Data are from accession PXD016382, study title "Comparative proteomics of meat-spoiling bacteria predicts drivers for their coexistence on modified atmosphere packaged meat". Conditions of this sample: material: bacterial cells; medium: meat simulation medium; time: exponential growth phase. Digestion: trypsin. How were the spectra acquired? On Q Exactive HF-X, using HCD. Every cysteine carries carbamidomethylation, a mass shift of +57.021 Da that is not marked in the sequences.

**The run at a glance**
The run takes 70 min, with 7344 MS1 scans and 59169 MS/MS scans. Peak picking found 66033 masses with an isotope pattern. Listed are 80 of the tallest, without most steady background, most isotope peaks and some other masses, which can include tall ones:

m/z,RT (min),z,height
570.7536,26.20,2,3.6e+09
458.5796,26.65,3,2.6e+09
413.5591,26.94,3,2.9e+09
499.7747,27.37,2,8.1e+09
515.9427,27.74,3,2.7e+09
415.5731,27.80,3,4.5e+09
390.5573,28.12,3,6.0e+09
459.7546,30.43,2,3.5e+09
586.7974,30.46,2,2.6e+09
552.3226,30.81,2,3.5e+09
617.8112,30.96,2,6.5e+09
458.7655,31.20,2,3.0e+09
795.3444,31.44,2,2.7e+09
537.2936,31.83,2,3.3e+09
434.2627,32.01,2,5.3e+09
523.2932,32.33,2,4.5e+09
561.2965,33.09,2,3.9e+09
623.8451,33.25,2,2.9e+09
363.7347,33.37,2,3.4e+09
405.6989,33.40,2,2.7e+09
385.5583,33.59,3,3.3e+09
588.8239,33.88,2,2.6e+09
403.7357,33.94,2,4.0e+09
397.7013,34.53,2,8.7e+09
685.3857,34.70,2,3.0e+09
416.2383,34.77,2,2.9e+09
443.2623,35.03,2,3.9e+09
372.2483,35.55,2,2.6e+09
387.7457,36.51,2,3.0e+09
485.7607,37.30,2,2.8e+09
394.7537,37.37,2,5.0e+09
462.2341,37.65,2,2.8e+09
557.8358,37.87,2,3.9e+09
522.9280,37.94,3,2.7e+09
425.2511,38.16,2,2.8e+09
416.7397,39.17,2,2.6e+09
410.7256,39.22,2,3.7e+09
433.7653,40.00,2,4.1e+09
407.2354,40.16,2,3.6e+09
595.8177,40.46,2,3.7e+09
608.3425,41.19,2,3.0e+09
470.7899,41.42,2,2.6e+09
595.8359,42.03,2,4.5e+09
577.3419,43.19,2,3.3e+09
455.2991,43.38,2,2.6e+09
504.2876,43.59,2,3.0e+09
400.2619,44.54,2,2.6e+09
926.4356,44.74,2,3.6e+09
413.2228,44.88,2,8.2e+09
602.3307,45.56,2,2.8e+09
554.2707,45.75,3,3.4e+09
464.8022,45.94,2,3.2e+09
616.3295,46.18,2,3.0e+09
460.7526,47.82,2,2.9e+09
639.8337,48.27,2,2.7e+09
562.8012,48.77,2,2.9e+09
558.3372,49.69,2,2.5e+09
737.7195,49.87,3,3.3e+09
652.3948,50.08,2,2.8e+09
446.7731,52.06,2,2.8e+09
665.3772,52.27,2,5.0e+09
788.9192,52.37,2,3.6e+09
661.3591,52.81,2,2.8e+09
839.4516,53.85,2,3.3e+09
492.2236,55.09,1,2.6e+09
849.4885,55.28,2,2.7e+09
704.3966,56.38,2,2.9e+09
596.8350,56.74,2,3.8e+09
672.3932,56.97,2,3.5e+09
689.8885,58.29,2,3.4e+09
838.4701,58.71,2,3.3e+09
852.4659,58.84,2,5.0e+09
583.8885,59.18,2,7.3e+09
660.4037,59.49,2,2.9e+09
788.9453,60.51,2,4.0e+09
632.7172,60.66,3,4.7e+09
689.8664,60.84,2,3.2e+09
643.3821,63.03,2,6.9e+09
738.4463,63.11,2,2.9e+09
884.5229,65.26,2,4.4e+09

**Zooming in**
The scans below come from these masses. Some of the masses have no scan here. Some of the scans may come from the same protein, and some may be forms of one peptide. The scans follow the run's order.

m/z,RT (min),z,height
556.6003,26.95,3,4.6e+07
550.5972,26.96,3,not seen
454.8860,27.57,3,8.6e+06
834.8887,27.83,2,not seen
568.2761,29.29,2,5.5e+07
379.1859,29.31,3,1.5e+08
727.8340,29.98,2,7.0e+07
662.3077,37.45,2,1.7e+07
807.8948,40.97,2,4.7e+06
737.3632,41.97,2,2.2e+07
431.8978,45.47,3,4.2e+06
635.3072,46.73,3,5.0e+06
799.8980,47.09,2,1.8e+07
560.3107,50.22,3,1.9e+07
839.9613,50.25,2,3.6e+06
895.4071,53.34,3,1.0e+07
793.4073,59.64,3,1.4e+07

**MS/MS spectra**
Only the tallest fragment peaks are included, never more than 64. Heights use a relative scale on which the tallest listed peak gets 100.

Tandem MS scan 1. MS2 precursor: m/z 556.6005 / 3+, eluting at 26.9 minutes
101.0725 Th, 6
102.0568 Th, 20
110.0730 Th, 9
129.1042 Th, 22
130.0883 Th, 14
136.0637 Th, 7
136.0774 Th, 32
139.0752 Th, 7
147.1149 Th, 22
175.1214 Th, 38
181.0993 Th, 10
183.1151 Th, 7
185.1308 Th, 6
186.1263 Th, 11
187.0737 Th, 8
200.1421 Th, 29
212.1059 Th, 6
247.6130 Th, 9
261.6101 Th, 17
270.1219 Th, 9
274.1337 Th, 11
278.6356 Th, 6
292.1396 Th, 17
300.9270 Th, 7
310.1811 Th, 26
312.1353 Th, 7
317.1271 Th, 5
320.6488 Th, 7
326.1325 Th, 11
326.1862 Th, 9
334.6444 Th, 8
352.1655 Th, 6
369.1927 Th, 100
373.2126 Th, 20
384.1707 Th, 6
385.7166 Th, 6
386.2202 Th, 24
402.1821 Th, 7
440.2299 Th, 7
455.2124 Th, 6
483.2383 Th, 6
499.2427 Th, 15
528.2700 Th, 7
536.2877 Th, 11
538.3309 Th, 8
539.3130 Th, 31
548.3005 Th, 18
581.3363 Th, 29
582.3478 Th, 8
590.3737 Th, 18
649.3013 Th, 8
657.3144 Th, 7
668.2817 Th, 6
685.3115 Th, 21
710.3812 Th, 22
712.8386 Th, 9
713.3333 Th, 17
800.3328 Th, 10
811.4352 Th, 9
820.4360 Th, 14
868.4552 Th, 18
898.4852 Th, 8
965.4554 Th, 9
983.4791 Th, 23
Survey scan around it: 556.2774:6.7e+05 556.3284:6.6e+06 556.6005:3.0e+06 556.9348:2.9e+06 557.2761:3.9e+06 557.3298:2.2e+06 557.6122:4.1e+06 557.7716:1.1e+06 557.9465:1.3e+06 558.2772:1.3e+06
What each peak is:
mz,ion
147.1149,y1+
310.1811,y2+
581.3363,y5+
710.3812,y6+
811.4352,y7+
868.4552,y8+
983.4791,y9+
136.0774,b3++
499.2427,b5+
278.6356,b6++
685.3115,b7+
800.3328,b8+
129.1042,y1-H2O+
130.0883,y1-NH3+
965.4554,y9-H2O+
483.2383,y9-H2O++
270.1219,b6-NH3++
668.2817,b7-NH3+
334.6444,b7-NH3++
657.3144,a7+
102.0568,imm(E)
Proposed peptides:
1. GRGNNGEDGTEGTIYK	0.99
Protein: Lipid II isoglutaminyl synthase (glutamine-hydrolyzing) subunit GatD (gatD, A0A2X0RZ09)

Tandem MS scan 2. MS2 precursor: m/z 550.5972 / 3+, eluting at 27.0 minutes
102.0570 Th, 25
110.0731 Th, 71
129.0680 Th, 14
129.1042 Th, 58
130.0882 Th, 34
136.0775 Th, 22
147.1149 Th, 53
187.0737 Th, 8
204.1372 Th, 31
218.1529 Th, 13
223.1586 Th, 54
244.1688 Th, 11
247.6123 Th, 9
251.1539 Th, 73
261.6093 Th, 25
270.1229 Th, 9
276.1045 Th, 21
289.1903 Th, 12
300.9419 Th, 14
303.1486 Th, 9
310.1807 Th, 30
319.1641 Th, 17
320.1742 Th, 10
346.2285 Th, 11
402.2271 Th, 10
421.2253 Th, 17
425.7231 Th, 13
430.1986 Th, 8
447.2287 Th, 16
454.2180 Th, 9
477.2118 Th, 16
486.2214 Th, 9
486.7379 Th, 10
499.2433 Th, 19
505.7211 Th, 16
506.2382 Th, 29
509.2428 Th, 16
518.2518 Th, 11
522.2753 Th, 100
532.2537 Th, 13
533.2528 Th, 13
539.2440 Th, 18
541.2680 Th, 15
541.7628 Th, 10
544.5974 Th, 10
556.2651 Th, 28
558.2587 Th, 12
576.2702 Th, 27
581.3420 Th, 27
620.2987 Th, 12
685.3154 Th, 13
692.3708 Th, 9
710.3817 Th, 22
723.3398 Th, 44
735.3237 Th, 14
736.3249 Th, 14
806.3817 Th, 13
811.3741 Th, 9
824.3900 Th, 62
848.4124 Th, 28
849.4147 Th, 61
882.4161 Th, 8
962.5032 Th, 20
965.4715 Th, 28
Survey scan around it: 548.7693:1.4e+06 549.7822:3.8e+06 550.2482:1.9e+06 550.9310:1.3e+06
Against scan 1, the neutral mass is about 18.01 Da lighter. Shared peaks include scan 1's b5+, b7+, y1+, y2+, y5+ and y6+. Moved by the same mass: that scan's y9+ to 965.4715.
What each peak is:
mz,ion
147.1149,y1+
310.1807,y2+
581.3420,y5+
710.3817,y6+
425.7231,y8++
965.4715,y9+
576.2702,y11++
499.2433,b5+
556.2651,b6+
685.3154,b7+
129.1042,y1-H2O+
130.0882,y1-NH3+
692.3708,y6-H2O+
539.2440,y10-NH3++
270.1229,b6-NH3++
544.5974,p-H2O+++
102.0570,imm(E)
136.0775,imm(Y)
Proposed peptides:
1. GRGNNGEDGT(-h2o)EGTIYK	0.50
2. GRGNNGED(-h2o)GTEGTIYK	0.35
The doubt is over which residue is modified.
Protein: Lipid II isoglutaminyl synthase (glutamine-hydrolyzing) subunit GatD (gatD, A0A2X0RZ09)

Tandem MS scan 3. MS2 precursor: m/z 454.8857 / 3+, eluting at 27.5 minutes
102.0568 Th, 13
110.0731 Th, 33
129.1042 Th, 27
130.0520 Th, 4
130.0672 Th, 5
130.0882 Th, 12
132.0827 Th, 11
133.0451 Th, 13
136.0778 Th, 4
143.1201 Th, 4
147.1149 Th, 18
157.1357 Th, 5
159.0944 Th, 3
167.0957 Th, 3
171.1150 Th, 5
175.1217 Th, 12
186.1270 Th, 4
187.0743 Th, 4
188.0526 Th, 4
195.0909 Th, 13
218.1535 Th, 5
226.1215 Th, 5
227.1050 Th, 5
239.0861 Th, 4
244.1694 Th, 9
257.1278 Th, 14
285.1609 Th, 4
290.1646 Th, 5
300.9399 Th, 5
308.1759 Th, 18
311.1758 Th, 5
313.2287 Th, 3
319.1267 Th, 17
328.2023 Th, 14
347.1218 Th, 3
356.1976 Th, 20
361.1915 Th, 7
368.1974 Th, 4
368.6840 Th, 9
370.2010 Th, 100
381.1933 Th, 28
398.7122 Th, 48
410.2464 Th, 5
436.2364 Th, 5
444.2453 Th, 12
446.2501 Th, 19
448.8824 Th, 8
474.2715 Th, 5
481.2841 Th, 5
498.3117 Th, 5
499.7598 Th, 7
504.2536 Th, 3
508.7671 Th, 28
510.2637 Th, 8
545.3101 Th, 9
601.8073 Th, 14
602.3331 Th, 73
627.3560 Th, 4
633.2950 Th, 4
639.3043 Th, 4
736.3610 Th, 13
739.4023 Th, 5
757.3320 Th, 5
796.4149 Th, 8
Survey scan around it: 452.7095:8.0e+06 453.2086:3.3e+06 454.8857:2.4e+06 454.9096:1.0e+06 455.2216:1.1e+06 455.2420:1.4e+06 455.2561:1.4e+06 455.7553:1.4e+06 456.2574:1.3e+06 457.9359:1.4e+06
What each peak is:
mz,ion
147.1149,y1+
444.2453,y7++
508.7671,y8++
601.8073,y9++
347.1218,b2+
129.1042,y1-H2O+
130.0882,y1-NH3+
499.7598,y8-H2O++
133.0451,a1+
319.1267,a2+
448.8824,p-H2O+++
102.0568,imm(E)
159.0944,imm(W)
Proposed peptides:
1. CWENRNENIK	0.80
Protein: Nicotinate phosphoribosyltransferase (CNY62_01005, A0A1D2LI65), if the peptide is right

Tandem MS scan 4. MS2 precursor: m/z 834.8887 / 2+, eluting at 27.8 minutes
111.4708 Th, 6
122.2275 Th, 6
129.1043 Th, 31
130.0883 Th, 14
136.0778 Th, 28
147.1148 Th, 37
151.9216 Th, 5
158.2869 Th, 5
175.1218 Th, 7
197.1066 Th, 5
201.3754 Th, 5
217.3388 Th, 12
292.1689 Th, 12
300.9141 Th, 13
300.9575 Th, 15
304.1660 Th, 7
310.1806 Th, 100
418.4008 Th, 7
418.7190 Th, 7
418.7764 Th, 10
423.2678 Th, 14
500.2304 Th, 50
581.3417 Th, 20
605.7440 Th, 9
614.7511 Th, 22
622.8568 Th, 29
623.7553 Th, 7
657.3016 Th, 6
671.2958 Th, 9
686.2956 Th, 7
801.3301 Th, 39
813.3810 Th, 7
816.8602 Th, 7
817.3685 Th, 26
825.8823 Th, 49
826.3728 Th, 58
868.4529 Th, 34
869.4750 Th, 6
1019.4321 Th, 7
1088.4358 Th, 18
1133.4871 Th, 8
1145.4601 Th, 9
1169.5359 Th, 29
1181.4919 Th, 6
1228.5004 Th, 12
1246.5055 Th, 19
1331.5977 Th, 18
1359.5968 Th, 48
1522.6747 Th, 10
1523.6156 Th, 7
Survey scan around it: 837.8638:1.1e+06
Against scan 1, the neutral mass is about 0.98 Da heavier. The peaks in common include scan 1's y1+, y2+, y5+ and y8+. Shifted by that mass: that scan's b5+ to 500.2304, b7+ to 686.2956, b8+ to 801.3301.
What each peak is:
mz,ion
147.1148,y1+
310.1806,y2+
423.2678,y3+
581.3417,y5+
868.4529,y8+
1169.5359,y11+
500.2304,b5+
686.2956,b7+
801.3301,b8+
1088.4358,b11+
1145.4601,b12+
1246.5055,b13+
623.7553,b13++
1359.5968,b14+
1522.6747,b15+
129.1043,y1-H2O+
130.0883,y1-NH3+
292.1689,y2-H2O+
197.1066,b2-NH3+
1228.5004,b13-H2O+
614.7511,b13-H2O++
671.2958,b14-H2O++
1331.5977,a14+
825.8823,p-H2O++
826.3728,p-NH3++
136.0778,imm(Y)
Proposed peptides:
1. GRGNN(deam)GEDGTEGTIYK	0.95
Protein: Lipid II isoglutaminyl synthase (glutamine-hydrolyzing) subunit GatD (gatD, A0A2X0RZ09)

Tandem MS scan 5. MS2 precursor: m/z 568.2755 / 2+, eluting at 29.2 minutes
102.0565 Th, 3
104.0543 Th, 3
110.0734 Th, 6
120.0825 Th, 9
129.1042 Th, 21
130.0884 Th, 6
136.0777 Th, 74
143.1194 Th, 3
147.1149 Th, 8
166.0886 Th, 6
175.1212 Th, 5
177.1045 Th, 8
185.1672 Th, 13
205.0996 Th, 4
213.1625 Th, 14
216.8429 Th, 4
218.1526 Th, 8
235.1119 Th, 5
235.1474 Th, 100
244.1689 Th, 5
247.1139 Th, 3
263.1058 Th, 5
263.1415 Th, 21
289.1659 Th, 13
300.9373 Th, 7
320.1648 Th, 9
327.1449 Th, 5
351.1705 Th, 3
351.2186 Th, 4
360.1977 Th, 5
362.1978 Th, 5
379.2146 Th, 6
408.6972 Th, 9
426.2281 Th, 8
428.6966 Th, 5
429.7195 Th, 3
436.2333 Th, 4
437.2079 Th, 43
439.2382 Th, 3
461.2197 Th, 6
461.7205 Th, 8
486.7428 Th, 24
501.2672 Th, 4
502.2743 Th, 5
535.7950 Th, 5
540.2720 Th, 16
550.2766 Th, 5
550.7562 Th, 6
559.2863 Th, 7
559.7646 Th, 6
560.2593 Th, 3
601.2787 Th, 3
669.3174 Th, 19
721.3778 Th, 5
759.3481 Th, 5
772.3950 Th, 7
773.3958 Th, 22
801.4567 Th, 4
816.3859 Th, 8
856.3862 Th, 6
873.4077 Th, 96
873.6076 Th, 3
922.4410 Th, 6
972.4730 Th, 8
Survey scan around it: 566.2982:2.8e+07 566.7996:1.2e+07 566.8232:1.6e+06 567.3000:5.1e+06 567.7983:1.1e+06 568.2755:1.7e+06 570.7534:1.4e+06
What each peak is:
mz,ion
175.1212,y1+
289.1659,y3+
426.2281,y4+
540.2720,y5+
669.3174,y6+
816.3859,y7+
408.6972,y7++
873.4077,y8+
437.2079,y8++
972.4730,y9+
486.7428,y9++
263.1415,b2+
320.1648,b3+
856.3862,y8-NH3+
428.6966,y8-NH3++
235.1474,a2+
559.7646,p-NH3++
177.1045,internal GF-CO
205.0996,internal GF
102.0565,imm(E)
110.0734,imm(H)
120.0825,imm(F)
136.0777,imm(Y)
Proposed peptides:
1. YVGFENHGGR	0.99
Protein: Lipid II isoglutaminyl synthase (glutamine-hydrolyzing) subunit GatD (gatD, A0A2X0RZ09)

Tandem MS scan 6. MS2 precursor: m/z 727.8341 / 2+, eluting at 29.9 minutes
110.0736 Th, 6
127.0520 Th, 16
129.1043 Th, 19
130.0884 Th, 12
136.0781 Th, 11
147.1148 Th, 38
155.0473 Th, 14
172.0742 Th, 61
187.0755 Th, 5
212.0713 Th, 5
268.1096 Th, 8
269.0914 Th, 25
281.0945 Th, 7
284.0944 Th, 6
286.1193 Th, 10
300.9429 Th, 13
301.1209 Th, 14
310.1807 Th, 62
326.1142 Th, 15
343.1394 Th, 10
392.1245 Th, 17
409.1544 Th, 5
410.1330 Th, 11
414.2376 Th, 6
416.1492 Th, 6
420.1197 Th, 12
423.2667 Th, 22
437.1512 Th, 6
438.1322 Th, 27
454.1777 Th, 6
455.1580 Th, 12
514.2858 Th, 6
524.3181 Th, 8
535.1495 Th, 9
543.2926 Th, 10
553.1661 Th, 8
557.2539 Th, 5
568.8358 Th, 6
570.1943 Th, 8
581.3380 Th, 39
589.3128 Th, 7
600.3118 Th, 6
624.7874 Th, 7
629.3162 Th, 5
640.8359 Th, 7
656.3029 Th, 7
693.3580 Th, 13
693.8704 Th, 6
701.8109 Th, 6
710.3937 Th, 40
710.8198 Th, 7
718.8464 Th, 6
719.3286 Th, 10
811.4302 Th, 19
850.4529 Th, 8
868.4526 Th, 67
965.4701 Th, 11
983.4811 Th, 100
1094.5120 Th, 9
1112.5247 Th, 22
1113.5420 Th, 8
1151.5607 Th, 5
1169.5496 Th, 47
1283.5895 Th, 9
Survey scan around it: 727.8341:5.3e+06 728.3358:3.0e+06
Compared with scan 1, this peptide measures about 213.13 Da lighter. Recurring here: that scan's y1+, y2+, y5+, y7+, y8+ and y9+. Moved by the same mass: scan 1's b5+ to 286.1193 (b3+ here).
What each peak is:
mz,ion
147.1148,y1+
310.1807,y2+
423.2667,y3+
524.3181,y4+
581.3380,y5+
811.4302,y7+
868.4526,y8+
983.4811,y9+
1112.5247,y10+
1169.5496,y11+
1283.5895,y12+
172.0742,b2+
286.1193,b3+
343.1394,b4+
129.1043,y1-H2O+
130.0884,y1-NH3+
693.3580,y6-NH3+
965.4701,y9-H2O+
1094.5120,y10-H2O+
155.0473,b2-NH3+
268.1096,b3-H2O+
269.0914,b3-NH3+
326.1142,b4-NH3+
454.1777,b5-H2O+
455.1580,b5-NH3+
187.0755,internal GE
301.1209,internal NGE
416.1492,internal NGED
136.0781,imm(Y)
Proposed peptides:
1. GNNGEDGTEGTIYK	0.99
Protein: Lipid II isoglutaminyl synthase (glutamine-hydrolyzing) subunit GatD (gatD, A0A2X0RZ09)

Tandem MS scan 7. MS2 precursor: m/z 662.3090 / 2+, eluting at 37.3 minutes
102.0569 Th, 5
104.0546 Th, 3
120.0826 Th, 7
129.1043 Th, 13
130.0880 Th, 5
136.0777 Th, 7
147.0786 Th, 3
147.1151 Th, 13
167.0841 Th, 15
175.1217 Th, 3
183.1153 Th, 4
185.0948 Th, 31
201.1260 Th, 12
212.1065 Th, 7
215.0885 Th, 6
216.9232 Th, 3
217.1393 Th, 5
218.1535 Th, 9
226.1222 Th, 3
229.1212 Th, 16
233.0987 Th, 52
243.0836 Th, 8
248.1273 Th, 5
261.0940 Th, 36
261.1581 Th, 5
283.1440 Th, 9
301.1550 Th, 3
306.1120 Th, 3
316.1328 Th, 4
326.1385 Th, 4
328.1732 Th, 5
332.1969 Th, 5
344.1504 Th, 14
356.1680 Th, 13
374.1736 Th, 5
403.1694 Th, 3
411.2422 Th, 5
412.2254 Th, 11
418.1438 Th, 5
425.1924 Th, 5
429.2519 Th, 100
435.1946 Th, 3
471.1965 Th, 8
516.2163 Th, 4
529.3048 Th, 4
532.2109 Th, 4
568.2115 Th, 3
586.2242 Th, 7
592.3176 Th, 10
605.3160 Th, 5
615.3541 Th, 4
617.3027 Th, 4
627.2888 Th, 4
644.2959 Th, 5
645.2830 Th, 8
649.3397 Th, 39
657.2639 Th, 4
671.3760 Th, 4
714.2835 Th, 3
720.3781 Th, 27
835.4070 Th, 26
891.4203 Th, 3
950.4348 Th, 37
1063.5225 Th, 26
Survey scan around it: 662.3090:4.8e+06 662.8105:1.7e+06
What each peak is:
mz,ion
147.1151,y1+
218.1535,y2+
332.1969,y3+
429.2519,y4+
592.3176,y5+
649.3397,y6+
720.3781,y7+
835.4070,y8+
950.4348,y9+
1063.5225,y10+
261.0940,b2+
129.1043,y1-H2O+
130.0880,y1-NH3+
201.1260,y2-NH3+
411.2422,y4-H2O+
412.2254,y4-NH3+
243.0836,b2-H2O+
356.1680,b3-H2O+
471.1965,b4-H2O+
586.2242,b5-H2O+
657.2639,b6-H2O+
714.2835,b7-H2O+
102.0569,a1+
233.0987,a2+
212.1065,internal PN
229.1212,internal LD
283.1440,internal PNA
344.1504,internal LDD
104.0546,imm(M)
136.0777,imm(Y)
Proposed peptides:
1. EMLDDAGYPNAK	0.99
Protein: Nicotinate phosphoribosyltransferase (CNY62_01005, A0A1D2LI65)

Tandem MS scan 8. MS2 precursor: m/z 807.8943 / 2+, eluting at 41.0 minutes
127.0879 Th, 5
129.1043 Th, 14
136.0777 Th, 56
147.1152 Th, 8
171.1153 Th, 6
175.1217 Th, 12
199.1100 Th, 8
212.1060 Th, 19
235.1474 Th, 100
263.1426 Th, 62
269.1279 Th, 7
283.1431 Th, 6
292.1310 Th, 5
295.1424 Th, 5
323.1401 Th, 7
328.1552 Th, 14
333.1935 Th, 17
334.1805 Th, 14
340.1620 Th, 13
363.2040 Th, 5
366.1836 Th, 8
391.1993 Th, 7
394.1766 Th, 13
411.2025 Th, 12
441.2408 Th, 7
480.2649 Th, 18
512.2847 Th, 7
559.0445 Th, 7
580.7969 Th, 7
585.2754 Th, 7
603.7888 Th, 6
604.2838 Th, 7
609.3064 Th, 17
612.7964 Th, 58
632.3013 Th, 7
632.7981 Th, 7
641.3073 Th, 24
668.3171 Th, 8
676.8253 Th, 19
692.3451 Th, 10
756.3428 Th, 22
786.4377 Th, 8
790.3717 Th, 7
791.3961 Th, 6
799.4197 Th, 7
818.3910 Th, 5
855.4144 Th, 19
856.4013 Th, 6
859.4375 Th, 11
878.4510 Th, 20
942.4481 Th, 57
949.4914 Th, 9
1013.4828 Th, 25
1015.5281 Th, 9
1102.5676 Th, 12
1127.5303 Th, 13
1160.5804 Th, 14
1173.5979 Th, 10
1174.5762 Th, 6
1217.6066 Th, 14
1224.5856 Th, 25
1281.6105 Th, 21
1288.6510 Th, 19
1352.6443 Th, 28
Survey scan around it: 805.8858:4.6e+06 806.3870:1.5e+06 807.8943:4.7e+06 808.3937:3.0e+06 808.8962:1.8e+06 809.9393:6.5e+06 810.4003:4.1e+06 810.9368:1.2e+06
What each peak is:
mz,ion
175.1217,y1+
333.1935,y3+
480.2649,y4+
609.3064,y5+
756.3428,y6+
855.4144,y7+
942.4481,y8+
1013.4828,y9+
1127.5303,y10+
1224.5856,y11+
612.7964,y11++
1281.6105,y12+
641.3073,y12++
1352.6443,y13+
676.8253,y13++
263.1426,b2+
334.1805,b3+
391.1993,b4+
859.4375,b9+
692.3451,y6-CH4SO+
878.4510,y8-CH4SO+
949.4914,y9-CH4SO+
1160.5804,y11-CH4SO+
580.7969,y11-CH4SO++
603.7888,y11-H2O++
604.2838,y11-NH3++
1217.6066,y12-CH4SO+
632.3013,y12-H2O++
632.7981,y12-NH3++
1288.6510,y13-CH4SO+
668.3171,y13-NH3++
585.2754,b6-NH3+
235.1474,a2+
171.1153,internal VA
212.1060,internal PN
269.1279,internal GPN
283.1431,internal PNA
136.0777,imm(Y)
Proposed peptides:
1. YVAGPNASVM(ox)EFGTR	0.99
Protein: Nicotinate phosphoribosyltransferase (CNY62_01005, A0A1D2LI65)
Probably mixed in: TPELASGVGQLNDGAGK (2+), giving y1+ 147.1152, b2+ 199.1100, b3+ 328.1552, b4+ 441.2408, y11+ 1015.5281, y12+ 1102.5676, y13+ 1173.5979

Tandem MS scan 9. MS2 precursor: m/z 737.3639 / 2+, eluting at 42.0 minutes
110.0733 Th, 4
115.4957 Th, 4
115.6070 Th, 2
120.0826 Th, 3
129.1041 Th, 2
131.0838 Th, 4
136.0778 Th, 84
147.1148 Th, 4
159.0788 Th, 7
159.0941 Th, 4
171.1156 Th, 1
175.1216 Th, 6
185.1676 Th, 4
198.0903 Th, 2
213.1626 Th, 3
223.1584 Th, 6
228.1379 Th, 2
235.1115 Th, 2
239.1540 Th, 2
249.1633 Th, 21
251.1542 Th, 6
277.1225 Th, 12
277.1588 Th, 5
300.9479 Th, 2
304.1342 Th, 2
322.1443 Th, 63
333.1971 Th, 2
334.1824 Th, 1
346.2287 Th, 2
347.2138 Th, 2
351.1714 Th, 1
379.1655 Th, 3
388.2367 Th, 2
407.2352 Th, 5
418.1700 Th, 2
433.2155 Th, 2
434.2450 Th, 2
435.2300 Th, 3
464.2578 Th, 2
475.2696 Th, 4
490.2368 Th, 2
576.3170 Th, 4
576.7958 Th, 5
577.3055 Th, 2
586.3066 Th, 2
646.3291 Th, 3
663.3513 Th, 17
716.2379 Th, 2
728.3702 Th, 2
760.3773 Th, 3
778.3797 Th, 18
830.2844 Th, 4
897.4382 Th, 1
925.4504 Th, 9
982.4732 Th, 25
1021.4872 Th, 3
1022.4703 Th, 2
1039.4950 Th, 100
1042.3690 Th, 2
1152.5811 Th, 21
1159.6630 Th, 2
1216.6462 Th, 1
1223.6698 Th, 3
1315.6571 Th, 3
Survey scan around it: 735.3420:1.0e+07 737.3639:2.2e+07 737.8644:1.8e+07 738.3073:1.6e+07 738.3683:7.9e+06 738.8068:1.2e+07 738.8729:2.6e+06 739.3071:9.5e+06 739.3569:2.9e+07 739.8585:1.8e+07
What each peak is:
mz,ion
175.1216,y1+
388.2367,y3+
475.2696,y4+
576.3170,y5+
663.3513,y6+
778.3797,y7+
925.4504,y8+
982.4732,y9+
1039.4950,y10+
1152.5811,y11+
576.7958,y11++
1315.6571,y12+
159.0788,b2+
322.1443,b3+
435.2300,b4+
646.3291,y6-NH3+
1021.4872,y10-H2O+
1022.4703,y10-NH3+
304.1342,b3-H2O+
131.0838,a2+
407.2352,a4+
171.1156,internal IG
228.1379,internal IGG
235.1115,internal AY
249.1633,internal YI-CO
277.1588,internal YI
334.1824,internal YIG
120.0826,imm(F)
136.0778,imm(Y)
Proposed peptides:
1. SAYIGGFDSTSNVR	0.99
Protein: Nicotinate phosphoribosyltransferase (CNY62_01005, A0A1D2LI65)

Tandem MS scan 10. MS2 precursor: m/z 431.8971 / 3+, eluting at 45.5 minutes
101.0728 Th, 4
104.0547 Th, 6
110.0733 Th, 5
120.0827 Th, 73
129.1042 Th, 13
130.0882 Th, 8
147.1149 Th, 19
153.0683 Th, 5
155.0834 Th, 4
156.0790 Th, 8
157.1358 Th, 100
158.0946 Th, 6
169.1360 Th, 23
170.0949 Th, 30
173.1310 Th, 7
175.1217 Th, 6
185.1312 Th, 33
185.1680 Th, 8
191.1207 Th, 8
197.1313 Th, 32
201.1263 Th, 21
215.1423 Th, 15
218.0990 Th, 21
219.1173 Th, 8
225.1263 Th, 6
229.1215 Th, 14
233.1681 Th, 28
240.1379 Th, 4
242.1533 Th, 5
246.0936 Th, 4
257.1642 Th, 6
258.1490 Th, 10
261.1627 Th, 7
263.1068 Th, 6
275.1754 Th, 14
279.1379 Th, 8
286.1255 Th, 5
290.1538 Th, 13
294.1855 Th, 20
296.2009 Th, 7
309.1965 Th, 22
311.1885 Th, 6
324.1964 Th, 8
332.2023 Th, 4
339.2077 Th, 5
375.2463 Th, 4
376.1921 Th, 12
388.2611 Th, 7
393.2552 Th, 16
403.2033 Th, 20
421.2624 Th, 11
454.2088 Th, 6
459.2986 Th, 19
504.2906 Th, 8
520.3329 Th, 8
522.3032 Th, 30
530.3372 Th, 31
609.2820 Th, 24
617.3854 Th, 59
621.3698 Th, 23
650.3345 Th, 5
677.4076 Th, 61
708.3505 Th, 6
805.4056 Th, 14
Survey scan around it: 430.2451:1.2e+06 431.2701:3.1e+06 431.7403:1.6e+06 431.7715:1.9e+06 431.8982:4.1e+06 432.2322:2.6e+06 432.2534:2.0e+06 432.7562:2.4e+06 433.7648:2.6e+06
What each peak is:
mz,ion
156.0790,y1+
609.2820,y6+
708.3505,y7+
805.4056,y8+
403.2033,y8++
261.1627,b2+
376.1921,b3+
233.1681,a2+
110.0733,imm(H)
120.0827,imm(F)
Proposed peptides:
1. LFDIPVSGTHAH	0.85
Protein: Nicotinate phosphoribosyltransferase (CNY62_01005, A0A1D2LI65)

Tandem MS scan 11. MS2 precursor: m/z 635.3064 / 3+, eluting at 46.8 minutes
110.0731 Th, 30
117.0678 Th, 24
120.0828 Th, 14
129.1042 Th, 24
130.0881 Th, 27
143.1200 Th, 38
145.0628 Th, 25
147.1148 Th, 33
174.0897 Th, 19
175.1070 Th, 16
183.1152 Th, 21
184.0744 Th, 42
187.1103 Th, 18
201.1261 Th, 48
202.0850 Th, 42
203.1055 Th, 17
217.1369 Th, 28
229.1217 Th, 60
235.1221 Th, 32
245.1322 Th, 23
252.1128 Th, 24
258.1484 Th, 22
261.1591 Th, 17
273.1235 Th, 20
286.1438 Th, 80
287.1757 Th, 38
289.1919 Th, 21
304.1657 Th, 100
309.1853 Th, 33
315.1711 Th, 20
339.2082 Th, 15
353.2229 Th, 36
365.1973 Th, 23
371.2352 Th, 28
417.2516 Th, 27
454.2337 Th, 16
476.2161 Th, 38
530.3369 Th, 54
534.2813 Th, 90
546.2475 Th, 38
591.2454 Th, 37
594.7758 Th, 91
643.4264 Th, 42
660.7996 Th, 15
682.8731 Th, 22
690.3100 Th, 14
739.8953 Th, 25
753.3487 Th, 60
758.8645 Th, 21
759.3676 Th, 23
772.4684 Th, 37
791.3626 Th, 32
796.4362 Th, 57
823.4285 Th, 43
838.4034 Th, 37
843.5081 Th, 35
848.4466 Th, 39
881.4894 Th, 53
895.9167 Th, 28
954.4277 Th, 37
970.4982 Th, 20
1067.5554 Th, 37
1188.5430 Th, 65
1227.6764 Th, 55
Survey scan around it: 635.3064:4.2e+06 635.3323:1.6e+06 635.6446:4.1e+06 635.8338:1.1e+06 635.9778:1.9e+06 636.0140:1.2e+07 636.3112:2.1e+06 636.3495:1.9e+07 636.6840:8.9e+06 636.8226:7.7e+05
What each peak is:
mz,ion
304.1657,y2+
476.2161,y4+
591.2454,y5+
690.3100,y6+
791.3626,y7+
954.4277,y8+
546.2475,y9++
1188.5430,y10+
594.7758,y10++
753.3487,y13++
838.4034,y15++
895.9167,y16++
229.1217,b2+
286.1438,b3+
201.1261,a2+
258.1484,a3+
110.0731,imm(H)
Proposed peptides:
1. IDGISVMPHYTVN(deam)GDER	0.99
Protein: Lipid II isoglutaminyl synthase (glutamine-hydrolyzing) subunit GatD (gatD, A0A2X0RZ09)

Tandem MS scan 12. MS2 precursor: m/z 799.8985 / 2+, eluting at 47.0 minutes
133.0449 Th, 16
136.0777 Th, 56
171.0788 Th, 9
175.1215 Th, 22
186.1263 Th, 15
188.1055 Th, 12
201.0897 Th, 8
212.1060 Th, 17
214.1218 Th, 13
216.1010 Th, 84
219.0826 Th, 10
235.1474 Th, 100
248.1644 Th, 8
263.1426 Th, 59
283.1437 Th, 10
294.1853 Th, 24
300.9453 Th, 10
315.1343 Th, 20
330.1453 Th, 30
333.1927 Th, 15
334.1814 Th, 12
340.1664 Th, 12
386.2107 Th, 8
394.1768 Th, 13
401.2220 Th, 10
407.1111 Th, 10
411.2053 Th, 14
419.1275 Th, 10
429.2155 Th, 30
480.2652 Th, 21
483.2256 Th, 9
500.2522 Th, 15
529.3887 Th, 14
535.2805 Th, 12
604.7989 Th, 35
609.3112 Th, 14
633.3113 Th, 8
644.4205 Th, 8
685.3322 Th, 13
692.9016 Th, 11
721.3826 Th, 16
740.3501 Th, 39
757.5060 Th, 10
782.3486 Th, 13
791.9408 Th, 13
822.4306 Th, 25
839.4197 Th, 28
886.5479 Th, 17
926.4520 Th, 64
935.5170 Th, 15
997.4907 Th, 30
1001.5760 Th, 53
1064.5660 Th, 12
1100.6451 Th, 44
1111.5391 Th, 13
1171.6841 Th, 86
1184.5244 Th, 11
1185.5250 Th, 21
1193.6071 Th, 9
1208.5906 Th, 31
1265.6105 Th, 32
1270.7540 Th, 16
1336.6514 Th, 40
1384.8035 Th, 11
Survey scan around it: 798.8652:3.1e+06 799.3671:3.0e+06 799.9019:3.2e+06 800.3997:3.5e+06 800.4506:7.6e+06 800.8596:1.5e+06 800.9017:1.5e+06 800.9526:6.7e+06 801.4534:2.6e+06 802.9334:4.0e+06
Against scan 8, this peptide measures about 15.99 Da lighter. Recurring here: that scan's b2+, b3+, y1+, y3+, y4+ and y5+. Shifted by that mass: that scan's y6+ to 740.3501, y7+ to 839.4197, y8+ to 926.4520, y9+ to 997.4907, y10+ to 1111.5391.
What each peak is:
mz,ion
175.1215,y1+
333.1927,y3+
480.2652,y4+
609.3112,y5+
740.3501,y6+
839.4197,y7+
926.4520,y8+
997.4907,y9+
1111.5391,y10+
1208.5906,y11+
604.7989,y11++
1265.6105,y12+
633.3113,y12++
1336.6514,y13+
263.1426,b2+
334.1814,b3+
411.2053,y7-H2O++
235.1474,a2+
212.1060,internal PN
283.1437,internal PNA
340.1664,internal AGPN
136.0777,imm(Y)
Proposed peptides:
1. YVAGPNASVMEFGTR	0.99
Protein: Nicotinate phosphoribosyltransferase (CNY62_01005, A0A1D2LI65)

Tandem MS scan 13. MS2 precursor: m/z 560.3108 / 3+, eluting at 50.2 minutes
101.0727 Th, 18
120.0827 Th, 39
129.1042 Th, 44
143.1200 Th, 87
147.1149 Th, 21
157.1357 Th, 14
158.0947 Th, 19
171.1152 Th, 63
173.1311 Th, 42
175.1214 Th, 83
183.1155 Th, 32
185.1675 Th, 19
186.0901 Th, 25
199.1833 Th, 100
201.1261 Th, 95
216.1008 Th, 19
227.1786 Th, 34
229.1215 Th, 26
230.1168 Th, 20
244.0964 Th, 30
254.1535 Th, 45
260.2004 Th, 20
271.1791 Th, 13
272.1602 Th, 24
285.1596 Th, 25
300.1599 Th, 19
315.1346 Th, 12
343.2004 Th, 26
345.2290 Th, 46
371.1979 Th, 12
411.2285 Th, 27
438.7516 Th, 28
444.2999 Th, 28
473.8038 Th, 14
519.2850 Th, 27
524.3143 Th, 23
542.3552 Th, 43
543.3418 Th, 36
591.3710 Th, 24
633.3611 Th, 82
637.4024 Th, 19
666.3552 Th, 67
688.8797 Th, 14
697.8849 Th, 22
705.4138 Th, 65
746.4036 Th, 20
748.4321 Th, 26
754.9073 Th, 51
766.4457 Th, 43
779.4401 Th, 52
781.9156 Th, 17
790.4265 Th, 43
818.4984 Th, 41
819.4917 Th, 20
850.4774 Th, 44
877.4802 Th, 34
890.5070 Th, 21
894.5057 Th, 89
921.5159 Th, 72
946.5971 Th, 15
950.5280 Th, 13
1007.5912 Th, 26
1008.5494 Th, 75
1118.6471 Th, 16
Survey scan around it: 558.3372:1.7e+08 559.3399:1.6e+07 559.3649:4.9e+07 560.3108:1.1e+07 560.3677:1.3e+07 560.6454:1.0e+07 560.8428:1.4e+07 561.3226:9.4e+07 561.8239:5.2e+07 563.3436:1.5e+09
What each peak is:
mz,ion
175.1214,y1+
345.2290,y3+
444.2999,y4+
591.3710,y5+
705.4138,y6+
818.4984,y7+
946.5971,y8+
473.8038,y8++
1118.6471,y10+
633.3611,y11++
697.8849,y12++
754.9073,y13++
790.4265,y14++
171.1152,b2+
285.1596,b3+
158.0947,y1-NH3+
271.1791,y2-NH3+
688.8797,y12-H2O++
781.9156,y14-NH3++
143.1200,a2+
315.1346,internal ANE
120.0827,imm(F)
Proposed peptides:
1. VANEFGDKINFVGIR	0.99
Protein: Nicotinate phosphoribosyltransferase (CNY62_01005, A0A1D2LI65)

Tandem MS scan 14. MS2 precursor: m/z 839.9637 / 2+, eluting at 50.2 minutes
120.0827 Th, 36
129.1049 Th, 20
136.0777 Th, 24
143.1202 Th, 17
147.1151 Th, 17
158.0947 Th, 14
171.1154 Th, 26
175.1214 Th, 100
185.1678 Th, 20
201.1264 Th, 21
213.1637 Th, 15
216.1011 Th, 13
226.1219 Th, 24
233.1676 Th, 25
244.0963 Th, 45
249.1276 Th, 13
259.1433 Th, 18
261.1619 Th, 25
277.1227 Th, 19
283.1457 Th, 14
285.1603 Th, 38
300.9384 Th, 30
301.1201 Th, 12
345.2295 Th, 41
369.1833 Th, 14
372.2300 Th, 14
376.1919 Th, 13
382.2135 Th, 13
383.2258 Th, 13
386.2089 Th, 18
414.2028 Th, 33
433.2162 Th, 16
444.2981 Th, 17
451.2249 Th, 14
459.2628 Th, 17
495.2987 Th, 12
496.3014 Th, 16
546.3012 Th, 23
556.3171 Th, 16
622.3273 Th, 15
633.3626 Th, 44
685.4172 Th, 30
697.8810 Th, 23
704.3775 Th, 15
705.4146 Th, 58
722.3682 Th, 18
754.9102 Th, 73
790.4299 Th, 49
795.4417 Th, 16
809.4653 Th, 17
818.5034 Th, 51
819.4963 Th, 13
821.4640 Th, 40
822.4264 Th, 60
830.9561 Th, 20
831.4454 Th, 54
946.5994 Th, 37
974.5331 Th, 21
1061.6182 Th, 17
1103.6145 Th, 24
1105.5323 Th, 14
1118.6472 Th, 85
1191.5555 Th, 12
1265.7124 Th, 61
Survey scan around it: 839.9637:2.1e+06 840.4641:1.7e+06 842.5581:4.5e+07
Same neutral mass as scan 13, in a different charge state and at about the same time. Recurring here: that scan's y6+, y7+, y8+, y10+, y11++, y12++, y13++ and y14++.
What each peak is:
mz,ion
175.1214,y1+
345.2295,y3+
444.2981,y4+
705.4146,y6+
818.5034,y7+
946.5994,y8+
1061.6182,y9+
1118.6472,y10+
1265.7124,y11+
633.3626,y11++
697.8810,y12++
754.9102,y13++
790.4299,y14++
171.1154,b2+
285.1603,b3+
414.2028,b4+
158.0947,y1-NH3+
143.1202,a2+
386.2089,a4+
830.9561,p-H2O++
831.4454,p-NH3++
216.1011,internal NE-CO
244.0963,internal NE
249.1276,internal EF-CO
277.1227,internal EF
120.0827,imm(F)
Proposed peptides:
1. VANEFGDKINFVGIR	0.99
Protein: Nicotinate phosphoribosyltransferase (CNY62_01005, A0A1D2LI65)

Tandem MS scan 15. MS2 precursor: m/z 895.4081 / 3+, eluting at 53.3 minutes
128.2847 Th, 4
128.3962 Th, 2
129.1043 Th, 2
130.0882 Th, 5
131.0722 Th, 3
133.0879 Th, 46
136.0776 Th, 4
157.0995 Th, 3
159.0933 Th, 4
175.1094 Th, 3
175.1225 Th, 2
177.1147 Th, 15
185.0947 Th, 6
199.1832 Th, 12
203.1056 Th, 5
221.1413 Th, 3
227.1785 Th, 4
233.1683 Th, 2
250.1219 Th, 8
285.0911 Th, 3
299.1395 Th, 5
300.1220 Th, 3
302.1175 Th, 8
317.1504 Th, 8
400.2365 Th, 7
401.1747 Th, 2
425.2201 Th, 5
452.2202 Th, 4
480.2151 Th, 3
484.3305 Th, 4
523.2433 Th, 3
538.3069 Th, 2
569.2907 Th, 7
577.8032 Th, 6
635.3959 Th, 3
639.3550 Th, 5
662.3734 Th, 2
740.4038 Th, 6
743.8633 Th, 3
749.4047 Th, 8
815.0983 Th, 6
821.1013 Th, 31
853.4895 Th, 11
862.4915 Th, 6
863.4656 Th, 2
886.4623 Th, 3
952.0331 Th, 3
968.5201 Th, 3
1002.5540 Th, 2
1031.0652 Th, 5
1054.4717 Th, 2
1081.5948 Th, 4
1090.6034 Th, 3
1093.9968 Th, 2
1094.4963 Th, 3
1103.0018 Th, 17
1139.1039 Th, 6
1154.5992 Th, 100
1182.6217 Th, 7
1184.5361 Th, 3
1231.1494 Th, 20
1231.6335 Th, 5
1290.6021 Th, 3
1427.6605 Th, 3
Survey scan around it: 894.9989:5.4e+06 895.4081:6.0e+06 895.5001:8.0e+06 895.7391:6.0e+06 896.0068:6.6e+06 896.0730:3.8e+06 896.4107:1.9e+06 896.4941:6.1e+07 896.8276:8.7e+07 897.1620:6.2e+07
What each peak is:
mz,ion
523.2433,y4+
1290.6021,y10+
1427.6605,y11+
1054.4717,y17++
1103.0018,y18++
1184.5361,y19++
203.1056,b2+
317.1504,b3+
480.2151,b4+
129.1043,y1-H2O+
130.0882,y1-NH3+
1093.9968,y18-H2O++
1094.4963,y18-NH3++
185.0947,b2-H2O+
299.1395,b3-H2O+
300.1220,b3-NH3+
175.1094,a2+
452.2202,a4+
136.0776,imm(Y)
Proposed peptides:
1. TTNYPDDSYSLHTDFYQINMMK	0.90
Protein: Nicotinate phosphoribosyltransferase (CNY62_01005, A0A1D2LI65)

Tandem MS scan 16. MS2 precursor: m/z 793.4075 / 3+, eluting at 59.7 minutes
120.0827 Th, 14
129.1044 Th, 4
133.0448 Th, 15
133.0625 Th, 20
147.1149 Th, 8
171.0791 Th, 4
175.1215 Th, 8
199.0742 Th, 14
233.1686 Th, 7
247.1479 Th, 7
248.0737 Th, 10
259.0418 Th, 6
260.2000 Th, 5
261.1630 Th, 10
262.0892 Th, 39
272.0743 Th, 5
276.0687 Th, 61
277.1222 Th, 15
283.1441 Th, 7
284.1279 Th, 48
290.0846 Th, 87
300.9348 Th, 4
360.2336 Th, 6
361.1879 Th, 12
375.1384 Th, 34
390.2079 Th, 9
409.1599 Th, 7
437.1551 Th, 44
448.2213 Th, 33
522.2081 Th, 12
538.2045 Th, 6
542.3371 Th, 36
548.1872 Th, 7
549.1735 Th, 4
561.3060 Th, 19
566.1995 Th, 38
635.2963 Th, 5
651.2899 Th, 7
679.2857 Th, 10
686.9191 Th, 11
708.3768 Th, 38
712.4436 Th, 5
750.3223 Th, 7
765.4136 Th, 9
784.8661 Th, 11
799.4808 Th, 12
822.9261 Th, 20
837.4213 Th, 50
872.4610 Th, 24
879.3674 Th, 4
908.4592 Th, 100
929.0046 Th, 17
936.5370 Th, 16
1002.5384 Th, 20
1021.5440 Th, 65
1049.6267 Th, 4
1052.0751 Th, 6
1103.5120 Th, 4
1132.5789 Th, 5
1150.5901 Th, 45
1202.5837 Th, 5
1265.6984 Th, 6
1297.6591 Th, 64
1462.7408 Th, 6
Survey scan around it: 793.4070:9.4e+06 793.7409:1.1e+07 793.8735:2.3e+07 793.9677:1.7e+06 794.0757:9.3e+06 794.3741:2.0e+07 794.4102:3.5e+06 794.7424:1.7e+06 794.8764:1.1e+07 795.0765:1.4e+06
What each peak is:
mz,ion
147.1149,y1+
260.2000,y2+
542.3371,y5+
712.4436,y7+
799.4808,y8+
936.5370,y9+
1049.6267,y10+
1265.6984,y12+
765.4136,y14++
822.9261,y15++
872.4610,y16++
929.0046,y17++
1002.5384,y18++
1052.0751,y19++
276.0687,b2+
375.1384,b3+
522.2081,b4+
635.2963,b5+
129.1044,y1-H2O+
248.0737,a2+
283.1441,internal PNA
360.2336,internal VFL
120.0827,imm(F)
133.0448,imm(C(cam))
Proposed peptides:
1. DCVFLVDTYDTLHSGIPNAIK	0.99
Protein: Nicotinate phosphoribosyltransferase (CNY62_01005, A0A1D2LI65)
Probably mixed in: CEFELAEFISGER (2+), giving y1+ 175.1215, b2+ 290.0846, y3+ 361.1879, b3+ 437.1551, y4+ 448.2213, y5+ 561.3060, b4+ 566.1995, b5+ 679.2857, y6+ 708.3768, b6+ 750.3223, y7+ 837.4213, b7+ 879.3674, y8+ 908.4592, y9+ 1021.5440, y10+ 1150.5901, y11+ 1297.6591

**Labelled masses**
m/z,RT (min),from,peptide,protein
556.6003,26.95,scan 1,GRGNNGEDGTEGTIYK,gatD
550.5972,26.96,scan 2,GRGNNGEDGT(-h2o)EGTIYK (site uncertain),gatD
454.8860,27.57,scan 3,CWENRNENIK (uncertain),"Nicotinate phosphoribosyltransferase (A0A1D2LI65), if the peptide is right"
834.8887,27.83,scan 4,GRGNN(deam)GEDGTEGTIYK,gatD
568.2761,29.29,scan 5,YVGFENHGGR,gatD
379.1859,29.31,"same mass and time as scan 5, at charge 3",YVGFENHGGR,gatD
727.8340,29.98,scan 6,GNNGEDGTEGTIYK,gatD
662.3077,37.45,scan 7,EMLDDAGYPNAK,Nicotinate phosphoribosyltransferase (A0A1D2LI65)
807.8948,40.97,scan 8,YVAGPNASVM(ox)EFGTR,Nicotinate phosphoribosyltransferase (A0A1D2LI65)
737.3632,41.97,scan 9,SAYIGGFDSTSNVR,Nicotinate phosphoribosyltransferase (A0A1D2LI65)
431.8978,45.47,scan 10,LFDIPVSGTHAH,Nicotinate phosphoribosyltransferase (A0A1D2LI65)
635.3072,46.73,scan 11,IDGISVMPHYTVN(deam)GDER,gatD
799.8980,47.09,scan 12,YVAGPNASVMEFGTR,Nicotinate phosphoribosyltransferase (A0A1D2LI65)
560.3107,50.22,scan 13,VANEFGDKINFVGIR,Nicotinate phosphoribosyltransferase (A0A1D2LI65)
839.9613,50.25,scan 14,VANEFGDKINFVGIR,Nicotinate phosphoribosyltransferase (A0A1D2LI65)
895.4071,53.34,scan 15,TTNYPDDSYSLHTDFYQINMMK,Nicotinate phosphoribosyltransferase (A0A1D2LI65)
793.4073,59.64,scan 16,DCVFLVDTYDTLHSGIPNAIK,Nicotinate phosphoribosyltransferase (A0A1D2LI65)

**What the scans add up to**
- Scans 1, 2, 4, 5, 6 and 11: 4 peptides of Lipid II isoglutaminyl synthase (glutamine-hydrolyzing) subunit GatD (gatD, A0A2X0RZ09). These scans cover residues 113-129, 145-154 and 170-185 of its 246 residues.
- Scans 7, 8, 9, 10, 12, 13, 14, 15 and 16: 7 peptides of Nicotinate phosphoribosyltransferase (CNY62_01005, A0A1D2LI65). These scans cover residues 2-23, 150-164, 178-191, 195-206, 228-263 and 278-289 of its 497 residues. Scan 3 may belong here too.